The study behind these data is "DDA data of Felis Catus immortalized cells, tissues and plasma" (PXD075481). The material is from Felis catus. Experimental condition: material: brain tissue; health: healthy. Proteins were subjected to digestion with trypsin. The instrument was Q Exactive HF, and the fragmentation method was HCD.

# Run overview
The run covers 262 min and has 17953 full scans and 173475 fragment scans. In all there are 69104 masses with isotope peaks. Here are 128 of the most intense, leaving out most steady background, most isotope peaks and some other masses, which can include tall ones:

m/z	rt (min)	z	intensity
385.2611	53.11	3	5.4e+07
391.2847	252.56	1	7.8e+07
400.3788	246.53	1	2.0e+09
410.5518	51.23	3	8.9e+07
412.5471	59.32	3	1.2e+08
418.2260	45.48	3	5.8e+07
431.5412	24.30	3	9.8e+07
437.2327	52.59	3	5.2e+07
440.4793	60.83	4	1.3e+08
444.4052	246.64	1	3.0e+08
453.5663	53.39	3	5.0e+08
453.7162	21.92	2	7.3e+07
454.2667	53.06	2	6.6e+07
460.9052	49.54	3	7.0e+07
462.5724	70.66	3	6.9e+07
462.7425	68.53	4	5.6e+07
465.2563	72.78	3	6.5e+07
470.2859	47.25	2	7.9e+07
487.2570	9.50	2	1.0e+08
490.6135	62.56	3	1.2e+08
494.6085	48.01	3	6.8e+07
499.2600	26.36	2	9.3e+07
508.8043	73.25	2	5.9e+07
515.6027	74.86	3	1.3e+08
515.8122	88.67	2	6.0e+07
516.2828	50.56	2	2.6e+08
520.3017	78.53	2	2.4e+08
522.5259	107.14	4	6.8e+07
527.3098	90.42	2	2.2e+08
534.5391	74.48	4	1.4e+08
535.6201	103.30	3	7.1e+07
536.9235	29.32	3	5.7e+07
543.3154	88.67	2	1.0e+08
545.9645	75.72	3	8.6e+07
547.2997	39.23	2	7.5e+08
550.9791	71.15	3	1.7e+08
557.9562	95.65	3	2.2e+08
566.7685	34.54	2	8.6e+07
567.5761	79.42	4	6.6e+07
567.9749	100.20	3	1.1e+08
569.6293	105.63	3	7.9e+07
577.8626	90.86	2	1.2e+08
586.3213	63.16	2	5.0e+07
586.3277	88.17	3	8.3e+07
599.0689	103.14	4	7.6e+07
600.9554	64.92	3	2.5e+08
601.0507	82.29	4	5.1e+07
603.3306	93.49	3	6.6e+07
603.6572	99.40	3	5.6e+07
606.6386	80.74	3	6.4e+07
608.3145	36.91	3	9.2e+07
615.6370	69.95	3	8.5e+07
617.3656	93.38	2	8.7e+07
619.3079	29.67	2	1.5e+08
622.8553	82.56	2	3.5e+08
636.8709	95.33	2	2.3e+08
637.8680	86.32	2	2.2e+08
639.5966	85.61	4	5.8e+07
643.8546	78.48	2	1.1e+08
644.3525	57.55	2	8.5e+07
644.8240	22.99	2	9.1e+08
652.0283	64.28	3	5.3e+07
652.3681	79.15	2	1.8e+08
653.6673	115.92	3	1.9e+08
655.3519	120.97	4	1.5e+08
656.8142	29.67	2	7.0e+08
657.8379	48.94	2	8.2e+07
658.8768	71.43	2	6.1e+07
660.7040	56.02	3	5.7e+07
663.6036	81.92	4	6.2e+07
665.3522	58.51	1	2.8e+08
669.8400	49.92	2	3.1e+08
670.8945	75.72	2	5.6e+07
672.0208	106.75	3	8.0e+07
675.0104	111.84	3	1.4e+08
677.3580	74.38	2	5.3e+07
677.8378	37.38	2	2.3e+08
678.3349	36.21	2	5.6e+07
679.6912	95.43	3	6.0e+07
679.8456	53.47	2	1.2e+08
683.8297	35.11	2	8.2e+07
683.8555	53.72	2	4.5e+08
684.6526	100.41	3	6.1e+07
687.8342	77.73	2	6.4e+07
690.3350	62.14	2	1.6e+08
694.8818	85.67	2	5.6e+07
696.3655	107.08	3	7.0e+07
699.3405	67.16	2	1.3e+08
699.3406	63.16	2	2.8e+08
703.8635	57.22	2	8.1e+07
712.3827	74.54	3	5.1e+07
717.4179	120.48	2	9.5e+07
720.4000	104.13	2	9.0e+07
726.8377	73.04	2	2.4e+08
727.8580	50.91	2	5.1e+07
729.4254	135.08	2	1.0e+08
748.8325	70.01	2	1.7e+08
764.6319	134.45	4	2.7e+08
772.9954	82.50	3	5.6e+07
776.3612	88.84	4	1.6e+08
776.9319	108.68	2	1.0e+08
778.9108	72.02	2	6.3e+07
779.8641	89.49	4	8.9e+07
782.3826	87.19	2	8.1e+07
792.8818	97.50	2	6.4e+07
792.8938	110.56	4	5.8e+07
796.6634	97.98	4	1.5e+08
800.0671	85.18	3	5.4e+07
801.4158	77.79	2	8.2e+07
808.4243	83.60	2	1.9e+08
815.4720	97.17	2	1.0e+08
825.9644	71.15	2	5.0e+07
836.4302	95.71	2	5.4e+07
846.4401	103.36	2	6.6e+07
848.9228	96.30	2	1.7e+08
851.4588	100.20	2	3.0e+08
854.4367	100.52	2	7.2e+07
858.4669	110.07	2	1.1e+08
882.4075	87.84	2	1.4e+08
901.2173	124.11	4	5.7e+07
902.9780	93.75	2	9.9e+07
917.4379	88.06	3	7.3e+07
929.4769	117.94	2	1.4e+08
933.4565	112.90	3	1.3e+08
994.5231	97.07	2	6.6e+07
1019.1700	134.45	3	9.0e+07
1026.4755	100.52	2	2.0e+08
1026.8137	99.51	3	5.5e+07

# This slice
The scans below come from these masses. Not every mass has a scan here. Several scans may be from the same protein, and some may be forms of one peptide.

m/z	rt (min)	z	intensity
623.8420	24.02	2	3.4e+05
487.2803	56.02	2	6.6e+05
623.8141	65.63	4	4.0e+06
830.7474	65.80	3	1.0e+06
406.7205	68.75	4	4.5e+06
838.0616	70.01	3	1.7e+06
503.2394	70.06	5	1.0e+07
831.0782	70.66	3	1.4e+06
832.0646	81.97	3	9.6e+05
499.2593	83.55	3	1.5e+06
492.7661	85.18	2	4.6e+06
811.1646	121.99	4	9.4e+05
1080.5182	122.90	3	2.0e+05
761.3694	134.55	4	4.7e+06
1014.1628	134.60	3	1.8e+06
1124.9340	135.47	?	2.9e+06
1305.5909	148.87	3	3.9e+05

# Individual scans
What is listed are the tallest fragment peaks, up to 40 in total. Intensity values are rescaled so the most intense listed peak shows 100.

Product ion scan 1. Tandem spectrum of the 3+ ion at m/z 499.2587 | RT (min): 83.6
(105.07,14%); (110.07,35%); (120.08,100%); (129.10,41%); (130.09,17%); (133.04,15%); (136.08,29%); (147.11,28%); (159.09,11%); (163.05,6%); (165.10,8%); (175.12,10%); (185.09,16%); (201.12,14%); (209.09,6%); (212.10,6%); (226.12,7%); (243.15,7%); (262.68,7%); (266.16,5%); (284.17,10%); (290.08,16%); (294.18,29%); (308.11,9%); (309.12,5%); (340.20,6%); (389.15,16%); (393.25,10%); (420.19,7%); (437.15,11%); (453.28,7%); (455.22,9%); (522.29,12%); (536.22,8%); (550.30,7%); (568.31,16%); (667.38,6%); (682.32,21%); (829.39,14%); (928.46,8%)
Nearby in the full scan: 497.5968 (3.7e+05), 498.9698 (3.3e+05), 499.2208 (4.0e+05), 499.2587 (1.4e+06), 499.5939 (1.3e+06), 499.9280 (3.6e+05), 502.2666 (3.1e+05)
Matches:
  DPNKLVFC[+57.0215]EVFK (99%)
Protein: Glutamine synthetase (GLUL, A0ABI7WDJ3)
Peak annotations:
y1 +K 147.11
y2 +F 294.18
y3 +V 393.25
y4 +E 522.29
y5 +C[+57.0215] 682.32
y6 +F 829.39
y7 +V 928.46
b4 455.22
b5 +L 568.31
b6 +V 667.38
y1-H2O 129.10
y1-NH3 130.09
b3-H2O 309.12
b5-H2O 550.30
a2 185.09
internal PN 212.10
internal NK 243.15
internal C[+57.0215]E 290.08
internal FC[+57.0215] 308.11
internal PNK 340.20
internal C[+57.0215]EV 389.15
internal FC[+57.0215]E 437.15
internal PNKL 453.28
internal VFC[+57.0215]E 536.22
immonium F 120.08
immonium C(cam) 133.04

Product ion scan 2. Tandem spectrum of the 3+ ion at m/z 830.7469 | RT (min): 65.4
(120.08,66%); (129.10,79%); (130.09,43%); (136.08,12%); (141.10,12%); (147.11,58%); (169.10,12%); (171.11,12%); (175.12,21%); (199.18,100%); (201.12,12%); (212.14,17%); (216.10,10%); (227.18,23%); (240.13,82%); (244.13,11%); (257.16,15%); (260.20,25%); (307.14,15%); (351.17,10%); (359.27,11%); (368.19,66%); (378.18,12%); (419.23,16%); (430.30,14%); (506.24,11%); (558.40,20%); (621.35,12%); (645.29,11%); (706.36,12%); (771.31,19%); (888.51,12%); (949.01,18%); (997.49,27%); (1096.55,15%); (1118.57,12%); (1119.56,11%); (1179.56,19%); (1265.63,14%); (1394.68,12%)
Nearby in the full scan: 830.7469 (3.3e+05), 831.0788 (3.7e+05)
Matches:
  IINNGHSFNVEFDDSQDKAVLK (99%)
Protein: Carbonic anhydrase (CA2, A0ABI7XXQ5)
Peak annotations:
y1 +K 147.11
y2 +L 260.20
y3 +V 359.27
y4 +A 430.30
y5 +K 558.40
y8 +SQD 888.51
y10 +DD 1118.57
y11 +F 1265.63
y12 +E 1394.68
b2 +II 227.18
b9 997.49
b10 +V 1096.55
y1-H2O 129.10
y1-NH3 130.09
a2 199.18
internal AV 171.11
internal SQ 216.10
internal DK 244.13
immonium F 120.08

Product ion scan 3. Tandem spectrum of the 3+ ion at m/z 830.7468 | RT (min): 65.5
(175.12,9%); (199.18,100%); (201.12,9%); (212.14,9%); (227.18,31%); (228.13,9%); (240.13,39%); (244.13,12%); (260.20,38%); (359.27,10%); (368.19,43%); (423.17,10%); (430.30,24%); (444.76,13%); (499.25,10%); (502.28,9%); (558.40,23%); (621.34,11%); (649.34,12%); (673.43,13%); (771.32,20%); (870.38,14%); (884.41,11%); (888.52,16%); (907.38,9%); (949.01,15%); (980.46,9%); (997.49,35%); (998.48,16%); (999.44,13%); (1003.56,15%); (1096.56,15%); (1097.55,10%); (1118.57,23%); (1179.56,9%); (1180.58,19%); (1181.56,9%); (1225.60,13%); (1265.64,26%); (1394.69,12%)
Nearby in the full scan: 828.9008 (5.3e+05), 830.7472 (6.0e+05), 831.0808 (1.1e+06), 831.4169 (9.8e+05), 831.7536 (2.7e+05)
Same precursor as scan 2 and at about the same time. Recurring here: that scan's y2, y3, y4, y5, y8, y10, y11 and y12.
Matches:
  IINNGHSFNVEFDDSQDKAVLK (99%)
Protein: Carbonic anhydrase (CA2, A0ABI7XXQ5)
Peak annotations:
y2 +LK 260.20
y3 +V 359.27
y4 +A 430.30
y5 +K 558.40
y6 +D 673.43
y8 +SQ 888.52
y8++ 444.76
y9 +D 1003.56
y9++ 502.28
y10 +D 1118.57
y11 +F 1265.64
y12 +E 1394.69
b2 +II 227.18
b6 649.34
b9 +SFN 997.49
b9++ 499.25
b10 +V 1096.56
b11 +E 1225.60
y21-NH3++ 1180.58
b9-NH3 980.46
a2 199.18
internal IN 228.13
internal DK 244.13
internal NNGH 423.17

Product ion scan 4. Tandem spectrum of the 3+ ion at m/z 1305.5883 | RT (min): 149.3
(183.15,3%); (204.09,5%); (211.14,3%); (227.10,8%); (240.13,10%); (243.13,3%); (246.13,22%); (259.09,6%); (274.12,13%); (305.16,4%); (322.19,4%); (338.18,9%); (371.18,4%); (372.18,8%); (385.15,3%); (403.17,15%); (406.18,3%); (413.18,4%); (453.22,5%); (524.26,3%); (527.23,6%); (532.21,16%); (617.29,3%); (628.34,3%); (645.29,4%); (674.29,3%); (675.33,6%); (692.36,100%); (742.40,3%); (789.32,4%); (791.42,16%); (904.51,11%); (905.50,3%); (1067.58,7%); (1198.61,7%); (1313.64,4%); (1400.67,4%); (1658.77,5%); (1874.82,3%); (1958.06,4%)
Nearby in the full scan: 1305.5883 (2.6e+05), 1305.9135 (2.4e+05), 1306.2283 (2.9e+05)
Matches:
  C[+57.0215]IEELPEWNFDGSSTFQSEGSNSDMYLVPAAMFR (90%)
Protein: Glutamine synthetase (GLUL, A0ABI7WDJ3)
Peak annotations:
y2 +FR 322.19
y3 +M 453.22
y4 +A 524.26
y6 +PA 692.36
y7 +V 791.42
y8 +L 904.51
y9 +Y 1067.58
y10 +M 1198.61
y11 +D 1313.64
y12 +S 1400.67
y15 +GSN 1658.77
y17 +SE 1874.82
b2 +C[+57.0215]I 274.12
b3 +E 403.17
b4 +E 532.21
b5 +L 645.29
y2-NH3 305.16
y6-NH3 675.33
b3-H2O 385.15
a2 246.13
internal LP-CO 183.15
internal LP 211.14
internal PE 227.10
internal PAA 240.13
internal IE 243.13
internal EE 259.09
internal PAAM 371.18
internal IEE 372.18
internal PEW 413.18
internal PEWN 527.23
internal PEWNF 674.29
internal PEWNFD 789.32

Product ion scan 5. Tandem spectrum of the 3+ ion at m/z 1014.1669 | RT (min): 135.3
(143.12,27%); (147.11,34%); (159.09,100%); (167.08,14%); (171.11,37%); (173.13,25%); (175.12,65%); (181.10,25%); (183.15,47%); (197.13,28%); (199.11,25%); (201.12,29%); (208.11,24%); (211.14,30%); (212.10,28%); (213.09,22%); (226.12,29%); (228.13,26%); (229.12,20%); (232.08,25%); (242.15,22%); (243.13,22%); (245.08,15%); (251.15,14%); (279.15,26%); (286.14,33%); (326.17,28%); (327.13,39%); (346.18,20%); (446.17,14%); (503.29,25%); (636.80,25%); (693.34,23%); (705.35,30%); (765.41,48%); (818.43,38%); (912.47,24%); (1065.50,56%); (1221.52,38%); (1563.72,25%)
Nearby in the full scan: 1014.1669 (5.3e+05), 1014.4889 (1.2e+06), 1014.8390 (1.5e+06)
Matches:
  VAASGDGLFVC[+57.0215]SEC[+57.0215]GKAFRQSSSLTLHR (25%)
  EGNPNDPIDLLWLGTASTMATSASSHLNK (20%)
Peak annotations (top candidate):
y1 +R 175.12
b2 +VA 171.11
b3 +A 242.15
a2 143.12

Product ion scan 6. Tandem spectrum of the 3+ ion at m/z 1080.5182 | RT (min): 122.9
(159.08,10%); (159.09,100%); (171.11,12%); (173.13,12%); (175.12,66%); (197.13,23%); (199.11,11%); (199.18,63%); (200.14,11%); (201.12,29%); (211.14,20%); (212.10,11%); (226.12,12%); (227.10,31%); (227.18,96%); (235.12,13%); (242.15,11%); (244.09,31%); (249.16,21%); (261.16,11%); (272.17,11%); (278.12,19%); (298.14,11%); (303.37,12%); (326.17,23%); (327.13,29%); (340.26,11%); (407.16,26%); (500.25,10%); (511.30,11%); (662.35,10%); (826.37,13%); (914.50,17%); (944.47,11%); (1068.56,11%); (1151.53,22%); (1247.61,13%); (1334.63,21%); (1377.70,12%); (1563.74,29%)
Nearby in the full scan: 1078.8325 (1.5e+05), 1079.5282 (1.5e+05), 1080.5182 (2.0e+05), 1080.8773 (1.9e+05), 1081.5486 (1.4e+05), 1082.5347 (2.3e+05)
Matches:
  AKEGNPNDPIDLLWLGTASTMATSASSHLNK (90%)
Protein: Glutamine synthetase (GLUL, A0ABI7WDJ3)
Peak annotations:
y2 +NK 261.16
y4 +HL 511.30
y9 944.47
y12 +TMA 1247.61
y13 +S 1334.63
y16 +GTA 1563.74
b2 +AK 200.14
b5 +EGN 500.25
b8 +PND 826.37
b11 +PID 1151.53
b13 +LL 1377.70
internal DPI 326.17
internal PND 327.13
immonium W 159.09

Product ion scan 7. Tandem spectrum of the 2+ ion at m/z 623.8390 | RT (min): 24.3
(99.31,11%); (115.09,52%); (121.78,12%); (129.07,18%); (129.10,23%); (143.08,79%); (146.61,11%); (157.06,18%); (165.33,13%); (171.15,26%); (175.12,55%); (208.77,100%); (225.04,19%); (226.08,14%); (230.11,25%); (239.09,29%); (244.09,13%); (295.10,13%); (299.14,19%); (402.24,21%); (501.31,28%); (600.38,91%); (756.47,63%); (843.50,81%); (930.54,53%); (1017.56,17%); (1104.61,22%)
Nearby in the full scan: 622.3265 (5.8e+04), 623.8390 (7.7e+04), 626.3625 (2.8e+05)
Matches:
  AASSSSGVVVQVR (99%)
Protein: Stum, mechanosensory transduction mediator homolog (A0ABI7WLN3)
Peak annotations:
y1 +R 175.12
y3 +QV 402.24
y4 +V 501.31
y5 +V 600.38
y7 +GV 756.47
y8 +S 843.50
y9 +S 930.54
y10 +S 1017.56
y11 +S 1104.61
b2 +AA 143.08
b3 +S 230.11
b4-H2O 299.14
a2 115.09

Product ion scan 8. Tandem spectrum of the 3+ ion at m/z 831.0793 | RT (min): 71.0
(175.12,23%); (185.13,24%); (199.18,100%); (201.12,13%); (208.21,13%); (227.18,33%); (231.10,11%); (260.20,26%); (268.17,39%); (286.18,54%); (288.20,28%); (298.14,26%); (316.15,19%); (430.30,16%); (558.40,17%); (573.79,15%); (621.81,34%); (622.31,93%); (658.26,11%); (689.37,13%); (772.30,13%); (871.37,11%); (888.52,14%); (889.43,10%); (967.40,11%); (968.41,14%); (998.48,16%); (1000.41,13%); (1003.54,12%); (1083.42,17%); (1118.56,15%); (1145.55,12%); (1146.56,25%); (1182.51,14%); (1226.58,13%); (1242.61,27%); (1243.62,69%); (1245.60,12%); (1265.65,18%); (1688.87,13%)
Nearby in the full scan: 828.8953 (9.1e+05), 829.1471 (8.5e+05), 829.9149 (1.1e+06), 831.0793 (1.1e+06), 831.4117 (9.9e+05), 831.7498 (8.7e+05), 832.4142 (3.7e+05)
Against scan 2, this peptide measures about 1.00 Da heavier. Recurring here: that scan's b2, y2, y4, y5, y8, y10 and y11. Moved by the same mass: that scan's b9 to 998.48.
Matches:
  IINN[+0.9840]GHSFNVEFDDSQDKAVLK (55%)
  IINNGHSFN[+0.9840]VEFDDSQDKAVLK (20%)
  IIN[+0.9840]NGHSFNVEFDDSQDKAVLK (10%)
Protein: Carbonic anhydrase (CA2, A0ABI7XXQ5)
Peak annotations (top candidate):
y2 +LK 260.20
y4 +AV 430.30
y5 +K 558.40
y8 +SQD 888.52
y9 +D 1003.54
y10 +D 1118.56
y11 +F 1265.65
b2 +II 227.18
b9 998.48
b11 +VE 1226.58
b17++ 967.40
a2 199.18

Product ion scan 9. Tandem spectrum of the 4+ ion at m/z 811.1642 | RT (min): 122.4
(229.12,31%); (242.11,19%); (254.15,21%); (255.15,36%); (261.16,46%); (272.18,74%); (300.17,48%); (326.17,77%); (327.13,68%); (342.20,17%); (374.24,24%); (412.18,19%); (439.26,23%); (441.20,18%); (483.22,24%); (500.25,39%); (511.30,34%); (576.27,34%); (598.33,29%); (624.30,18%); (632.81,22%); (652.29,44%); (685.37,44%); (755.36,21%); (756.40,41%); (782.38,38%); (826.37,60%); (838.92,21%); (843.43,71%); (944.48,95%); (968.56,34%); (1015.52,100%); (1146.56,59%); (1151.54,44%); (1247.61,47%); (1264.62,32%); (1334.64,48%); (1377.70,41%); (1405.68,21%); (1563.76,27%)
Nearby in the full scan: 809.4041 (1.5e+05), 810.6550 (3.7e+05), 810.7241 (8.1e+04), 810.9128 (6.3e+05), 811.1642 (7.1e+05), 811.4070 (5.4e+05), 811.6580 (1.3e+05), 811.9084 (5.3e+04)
Matches:
  AKEGNPNDPIDLLWLGTASTMATSASSHLNK isolated at M+2 (99%)
Protein: Glutamine synthetase (GLUL, A0ABI7WDJ3)
Peak annotations:
y2 +NK 261.16
y3 +L 374.24
y4 +H 511.30
y5 +S 598.33
y6 +S 685.37
y7 +A 756.40
y8 +S 843.43
y9 +T 944.48
y10 +A 1015.52
y11 +M 1146.56
y12 +T 1247.61
y13 +S 1334.64
y14 +A 1405.68
b5 500.25
b8 +PND 826.37
b11 +PID 1151.54
b11++ 576.27
b12 +L 1264.62
b12++ 632.81
b13 +L 1377.70
b5-NH3 483.22
b5-NH3++ 242.11
internal ID 229.12
internal LW-CO 272.18
internal LW 300.17
internal DPI 326.17
internal PND 327.13
internal IDL 342.20
internal PIDL 439.26
internal DPID 441.20
internal PNDPID 652.29

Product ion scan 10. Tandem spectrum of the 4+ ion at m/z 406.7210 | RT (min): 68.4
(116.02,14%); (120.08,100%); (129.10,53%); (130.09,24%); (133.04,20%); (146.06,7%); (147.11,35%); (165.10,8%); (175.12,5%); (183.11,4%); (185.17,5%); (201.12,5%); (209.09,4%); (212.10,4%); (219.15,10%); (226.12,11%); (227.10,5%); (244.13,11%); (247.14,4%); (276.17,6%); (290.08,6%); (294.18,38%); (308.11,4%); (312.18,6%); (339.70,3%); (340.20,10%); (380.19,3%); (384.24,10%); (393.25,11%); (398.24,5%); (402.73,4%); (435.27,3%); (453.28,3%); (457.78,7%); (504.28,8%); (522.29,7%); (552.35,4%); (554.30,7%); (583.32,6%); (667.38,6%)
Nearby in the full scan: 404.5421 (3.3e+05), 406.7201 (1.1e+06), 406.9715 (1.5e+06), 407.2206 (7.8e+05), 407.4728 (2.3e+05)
Compared with scan 1, the neutral mass is about 128.10 Da heavier. The peaks in common include that scan's y1, y2, y3 and y4. Shifted by that mass: that scan's b4 to 583.32 (b5 here).
Matches:
  KDPNKLVFC[+57.0215]EVFK (99%)
Protein: Glutamine synthetase (GLUL, A0ABI7WDJ3)
Peak annotations:
y1 +K 147.11
y2 +F 294.18
y3 +V 393.25
y4 +E 522.29
b2 +KD 244.13
b5 +PNK 583.32
b7++ +LV 398.24
y1-H2O 129.10
y1-NH3 130.09
y2-H2O 276.17
y4-H2O 504.28
b2-H2O 226.12
b2-NH3 227.10
b6-H2O++ 339.70
internal PN 212.10
internal VF-CO 219.15
internal VF 247.14
internal C[+57.0215]E 290.08
internal FC[+57.0215] 308.11
internal PNK 340.20
internal PNKL 453.28
internal PNKLV 552.35
immonium F 120.08
immonium C(cam) 133.04

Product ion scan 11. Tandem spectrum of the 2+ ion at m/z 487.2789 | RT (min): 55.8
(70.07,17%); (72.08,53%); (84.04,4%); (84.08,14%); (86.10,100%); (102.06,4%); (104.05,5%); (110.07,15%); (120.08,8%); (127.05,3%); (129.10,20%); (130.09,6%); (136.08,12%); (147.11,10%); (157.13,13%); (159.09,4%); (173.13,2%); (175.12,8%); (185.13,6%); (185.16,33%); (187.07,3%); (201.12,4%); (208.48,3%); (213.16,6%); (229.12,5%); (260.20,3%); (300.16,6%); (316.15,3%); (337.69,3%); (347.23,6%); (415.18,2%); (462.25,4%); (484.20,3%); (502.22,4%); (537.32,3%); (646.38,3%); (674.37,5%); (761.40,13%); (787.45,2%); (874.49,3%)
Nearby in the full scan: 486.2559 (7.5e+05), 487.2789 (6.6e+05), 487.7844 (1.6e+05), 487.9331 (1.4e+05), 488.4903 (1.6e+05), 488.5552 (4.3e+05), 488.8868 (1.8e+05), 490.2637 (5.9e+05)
Matches:
  VLDALDSIK (99%)
Protein: Carbonic anhydrase (CA2, A0ABI7XXQ5)
Peak annotations:
y1 +K 147.11
y2 +I 260.20
y3 +S 347.23
y4 +D 462.25
y6 +AL 646.38
y7 +D 761.40
y8 +L 874.49
b2 +VL 213.16
y1-H2O 129.10
y1-NH3 130.09
a2 185.16
internal AL-CO 157.13
internal SI-CO 173.13
internal AL 185.13
internal DA 187.07
internal SI 201.12
internal LD 229.12
internal LDA 300.16
internal LDS 316.15
internal DALD 415.18
immonium V 72.08
immonium K-NH3 84.08
immonium L/I 86.10

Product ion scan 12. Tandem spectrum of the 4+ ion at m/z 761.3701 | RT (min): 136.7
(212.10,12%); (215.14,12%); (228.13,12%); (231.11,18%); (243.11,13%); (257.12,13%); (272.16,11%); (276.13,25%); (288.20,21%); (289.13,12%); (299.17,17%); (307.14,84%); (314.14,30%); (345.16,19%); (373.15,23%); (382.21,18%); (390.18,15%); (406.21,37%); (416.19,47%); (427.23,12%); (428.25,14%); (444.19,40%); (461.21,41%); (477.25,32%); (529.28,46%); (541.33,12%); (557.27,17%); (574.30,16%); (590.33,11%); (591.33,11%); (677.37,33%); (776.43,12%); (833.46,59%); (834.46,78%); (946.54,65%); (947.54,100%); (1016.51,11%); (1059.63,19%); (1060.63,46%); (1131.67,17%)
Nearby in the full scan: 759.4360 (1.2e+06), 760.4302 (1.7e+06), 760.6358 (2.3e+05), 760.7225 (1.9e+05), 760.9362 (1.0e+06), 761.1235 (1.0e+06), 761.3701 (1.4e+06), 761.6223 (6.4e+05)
Matches: unidentified

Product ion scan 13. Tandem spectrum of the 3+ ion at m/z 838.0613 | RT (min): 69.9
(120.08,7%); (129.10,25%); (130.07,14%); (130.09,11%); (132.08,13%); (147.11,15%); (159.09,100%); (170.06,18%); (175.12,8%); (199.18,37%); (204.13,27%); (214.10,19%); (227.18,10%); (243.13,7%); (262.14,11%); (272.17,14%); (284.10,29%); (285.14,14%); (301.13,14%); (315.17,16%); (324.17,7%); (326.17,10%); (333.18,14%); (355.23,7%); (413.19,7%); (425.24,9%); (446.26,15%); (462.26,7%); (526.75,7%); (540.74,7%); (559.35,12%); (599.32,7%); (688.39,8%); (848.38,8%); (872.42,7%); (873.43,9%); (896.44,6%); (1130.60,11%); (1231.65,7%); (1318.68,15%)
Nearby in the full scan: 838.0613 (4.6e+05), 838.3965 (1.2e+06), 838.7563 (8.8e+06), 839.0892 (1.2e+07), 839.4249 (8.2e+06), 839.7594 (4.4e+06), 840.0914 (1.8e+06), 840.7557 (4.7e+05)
Matches:
  LIQFHFHWGSSDGQGSEHTVDK (90%)
Protein: Carbonic anhydrase (CA2, A0ABI7XXQ5)
Peak annotations:
y1 +K 147.11
y2 +D 262.14
y4 +TV 462.26
y5 +H 599.32
y8 +GSE 872.42
b2 +LI 227.18
b3 +Q 355.23
y1-H2O 129.10
y1-NH3 130.09
a2 199.18
immonium F 120.08
immonium W 159.09
Further peaks fit a co-eluting peptide: WNTEDKVSHVSTGGGASLELLEGK (3+, m/z 838.76): y2 204.13, b2 301.13, y3 333.18, y4 446.26, y5 559.35, y6 688.39, y12 1130.60, y13 1231.65

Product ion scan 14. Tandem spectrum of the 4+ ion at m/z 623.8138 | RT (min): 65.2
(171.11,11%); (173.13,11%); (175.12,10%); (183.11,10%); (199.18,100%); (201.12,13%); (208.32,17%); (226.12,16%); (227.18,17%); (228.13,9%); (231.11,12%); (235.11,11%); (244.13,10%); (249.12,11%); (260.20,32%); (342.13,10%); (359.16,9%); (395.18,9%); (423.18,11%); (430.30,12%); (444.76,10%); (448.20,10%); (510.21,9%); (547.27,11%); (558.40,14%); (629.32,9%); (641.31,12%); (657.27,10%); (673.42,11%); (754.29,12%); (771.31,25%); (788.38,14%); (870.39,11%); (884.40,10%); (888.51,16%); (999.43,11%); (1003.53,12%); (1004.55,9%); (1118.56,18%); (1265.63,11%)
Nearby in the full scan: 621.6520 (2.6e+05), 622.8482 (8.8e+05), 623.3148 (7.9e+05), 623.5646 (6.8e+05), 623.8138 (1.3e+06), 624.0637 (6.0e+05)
Matches:
  IINN[+0.9840]GHSFNVEFDDSQDKAVLK isolated at M+1 (40%)
  IINNGHSFNVEFDDSQDKAVLK isolated at M+2 (35%)
  IINNGHSFN[+0.9840]VEFDDSQDKAVLK isolated at M+1 (5%)
  IIN[+0.9840]NGHSFNVEFDDSQDKAVLK isolated at M+1 (5%)
Protein: Carbonic anhydrase (CA2, A0ABI7XXQ5)
Peak annotations (top candidate):
y2 +LK 260.20
y4 +AV 430.30
y5 +K 558.40
y6 +D 673.42
y8 +SQ 888.51
y8++ 444.76
y9 +D 1003.53
y10 +D 1118.56
y11 +F 1265.63
b2 +II 227.18
a2 199.18
internal AV 171.11
internal IN 228.13
internal SF 235.11
internal DK 244.13

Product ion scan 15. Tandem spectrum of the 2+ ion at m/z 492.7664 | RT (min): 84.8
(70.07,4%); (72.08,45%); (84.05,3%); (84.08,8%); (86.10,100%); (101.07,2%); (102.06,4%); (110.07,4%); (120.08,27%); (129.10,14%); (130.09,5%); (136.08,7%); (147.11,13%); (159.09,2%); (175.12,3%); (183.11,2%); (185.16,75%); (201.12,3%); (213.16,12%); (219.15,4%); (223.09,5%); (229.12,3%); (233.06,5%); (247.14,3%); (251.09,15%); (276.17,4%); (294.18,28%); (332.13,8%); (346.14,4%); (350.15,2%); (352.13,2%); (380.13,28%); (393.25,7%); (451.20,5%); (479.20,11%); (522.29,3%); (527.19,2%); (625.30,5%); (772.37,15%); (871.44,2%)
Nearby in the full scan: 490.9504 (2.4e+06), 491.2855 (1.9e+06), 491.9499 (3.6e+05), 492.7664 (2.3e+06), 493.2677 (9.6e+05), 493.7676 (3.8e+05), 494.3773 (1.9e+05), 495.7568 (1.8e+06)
Relative to scan 1, this peptide measures about 511.24 Da lighter. The peaks in common include scan 1's y1, y2, y3 and y4.
Matches:
  LVFCEVFK (99%)
Protein: Glutamine synthetase (GLUL, A0ABI7WDJ3)
Peak annotations:
y1 +K 147.11
y2 +F 294.18
y3 +V 393.25
y4 +E 522.29
y5 +C 625.30
y6 +F 772.37
y7 +V 871.44
b2 +LV 213.16
y1-H2O 129.10
y1-NH3 130.09
y2-H2O 276.17
a2 185.16
internal EV-CO 201.12
internal VF-CO 219.15
internal FC-CO 223.09
internal EV 229.12
internal CE 233.06
internal VF 247.14
internal FC 251.09
internal CEV 332.13
internal VFC 350.15
internal FCE 380.13
internal VFCE 479.20
immonium V 72.08
immonium E-H2O 84.05
immonium K-NH3 84.08
immonium L/I 86.10
immonium E 102.06
immonium F 120.08

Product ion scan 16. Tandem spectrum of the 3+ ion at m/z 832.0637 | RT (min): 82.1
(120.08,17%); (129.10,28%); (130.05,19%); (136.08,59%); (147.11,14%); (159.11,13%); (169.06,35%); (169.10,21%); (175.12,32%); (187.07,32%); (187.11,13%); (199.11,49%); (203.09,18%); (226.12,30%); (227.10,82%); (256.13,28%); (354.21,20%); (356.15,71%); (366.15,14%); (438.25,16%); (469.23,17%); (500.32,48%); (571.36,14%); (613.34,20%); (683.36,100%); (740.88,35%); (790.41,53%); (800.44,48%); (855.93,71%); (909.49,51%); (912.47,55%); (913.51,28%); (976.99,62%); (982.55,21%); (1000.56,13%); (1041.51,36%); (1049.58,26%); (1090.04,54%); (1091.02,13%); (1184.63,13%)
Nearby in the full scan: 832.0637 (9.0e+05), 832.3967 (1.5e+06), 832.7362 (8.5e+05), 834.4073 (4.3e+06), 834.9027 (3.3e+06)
Matches:
  EGEPEELMVDNWRPAQPLNNR (99%)
Protein: Carbonic anhydrase (CA2, A0ABI7XXQ5)
Peak annotations:
y1 +R 175.12
y5 613.34
y8 +PAQ 909.49
y11++ +NWR 683.36
y12++ +D 740.88
y13++ +V 790.41
y14++ +M 855.93
y15++ +L 912.47
y16++ +E 976.99
y17++ +E 1041.51
y18++ +P 1090.04
b2 +EG 187.07
b2-H2O 169.06
internal PA 169.10
internal EP-CO 199.11
internal QP 226.12
internal EP 227.10
internal EPE 356.15
internal PEEL 469.23

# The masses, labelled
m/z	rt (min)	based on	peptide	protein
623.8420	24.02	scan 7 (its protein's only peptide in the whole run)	AASSSSGVVVQVR	Stum, mechanosensory transduction mediator homolog (A0ABI7WLN3) (rests on one peptide)
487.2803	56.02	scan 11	VLDALDSIK	CA2
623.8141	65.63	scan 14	IINN[+0.9840]GHSFNVEFDDSQDKAVLK isolated at M+1 (uncertain)	CA2
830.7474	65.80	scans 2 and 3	IINNGHSFNVEFDDSQDKAVLK	CA2
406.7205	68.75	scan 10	KDPNKLVFC[+57.0215]EVFK	GLUL
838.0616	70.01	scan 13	LIQFHFHWGSSDGQGSEHTVDK	CA2
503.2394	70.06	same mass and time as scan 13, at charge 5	LIQFHFHWGSSDGQGSEHTVDK	CA2
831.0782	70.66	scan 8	IINN[+0.9840]GHSFNVEFDDSQDKAVLK (site uncertain)	CA2
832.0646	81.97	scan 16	EGEPEELMVDNWRPAQPLNNR	CA2
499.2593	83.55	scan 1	DPNKLVFC[+57.0215]EVFK	GLUL
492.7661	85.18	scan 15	LVFCEVFK	GLUL
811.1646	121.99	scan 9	AKEGNPNDPIDLLWLGTASTMATSASSHLNK isolated at M+2	GLUL
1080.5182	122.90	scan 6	AKEGNPNDPIDLLWLGTASTMATSASSHLNK	GLUL
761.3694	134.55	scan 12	no label	-
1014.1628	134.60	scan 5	VAASGDGLFVC[+57.0215]SEC[+57.0215]GKAFRQSSSLTLHR (only a guess)	-
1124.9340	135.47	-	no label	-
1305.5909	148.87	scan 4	C[+57.0215]IEELPEWNFDGSSTFQSEGSNSDMYLVPAAMFR	GLUL

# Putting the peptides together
- Scans 1, 4, 6, 9, 10 and 15: 5 peptides of Glutamine synthetase (GLUL, A0ABI7WDJ3). These scans cover residues 114-144, 186-219 and 224-236 of its 506 residues.
- Scans 2, 3, 8, 11, 13, 14 and 16: 4 peptides of Carbonic anhydrase (CA2, A0ABI7XXQ5). These scans cover residues 62-83, 93-114, 162-170 and 236-256 of its 263 residues.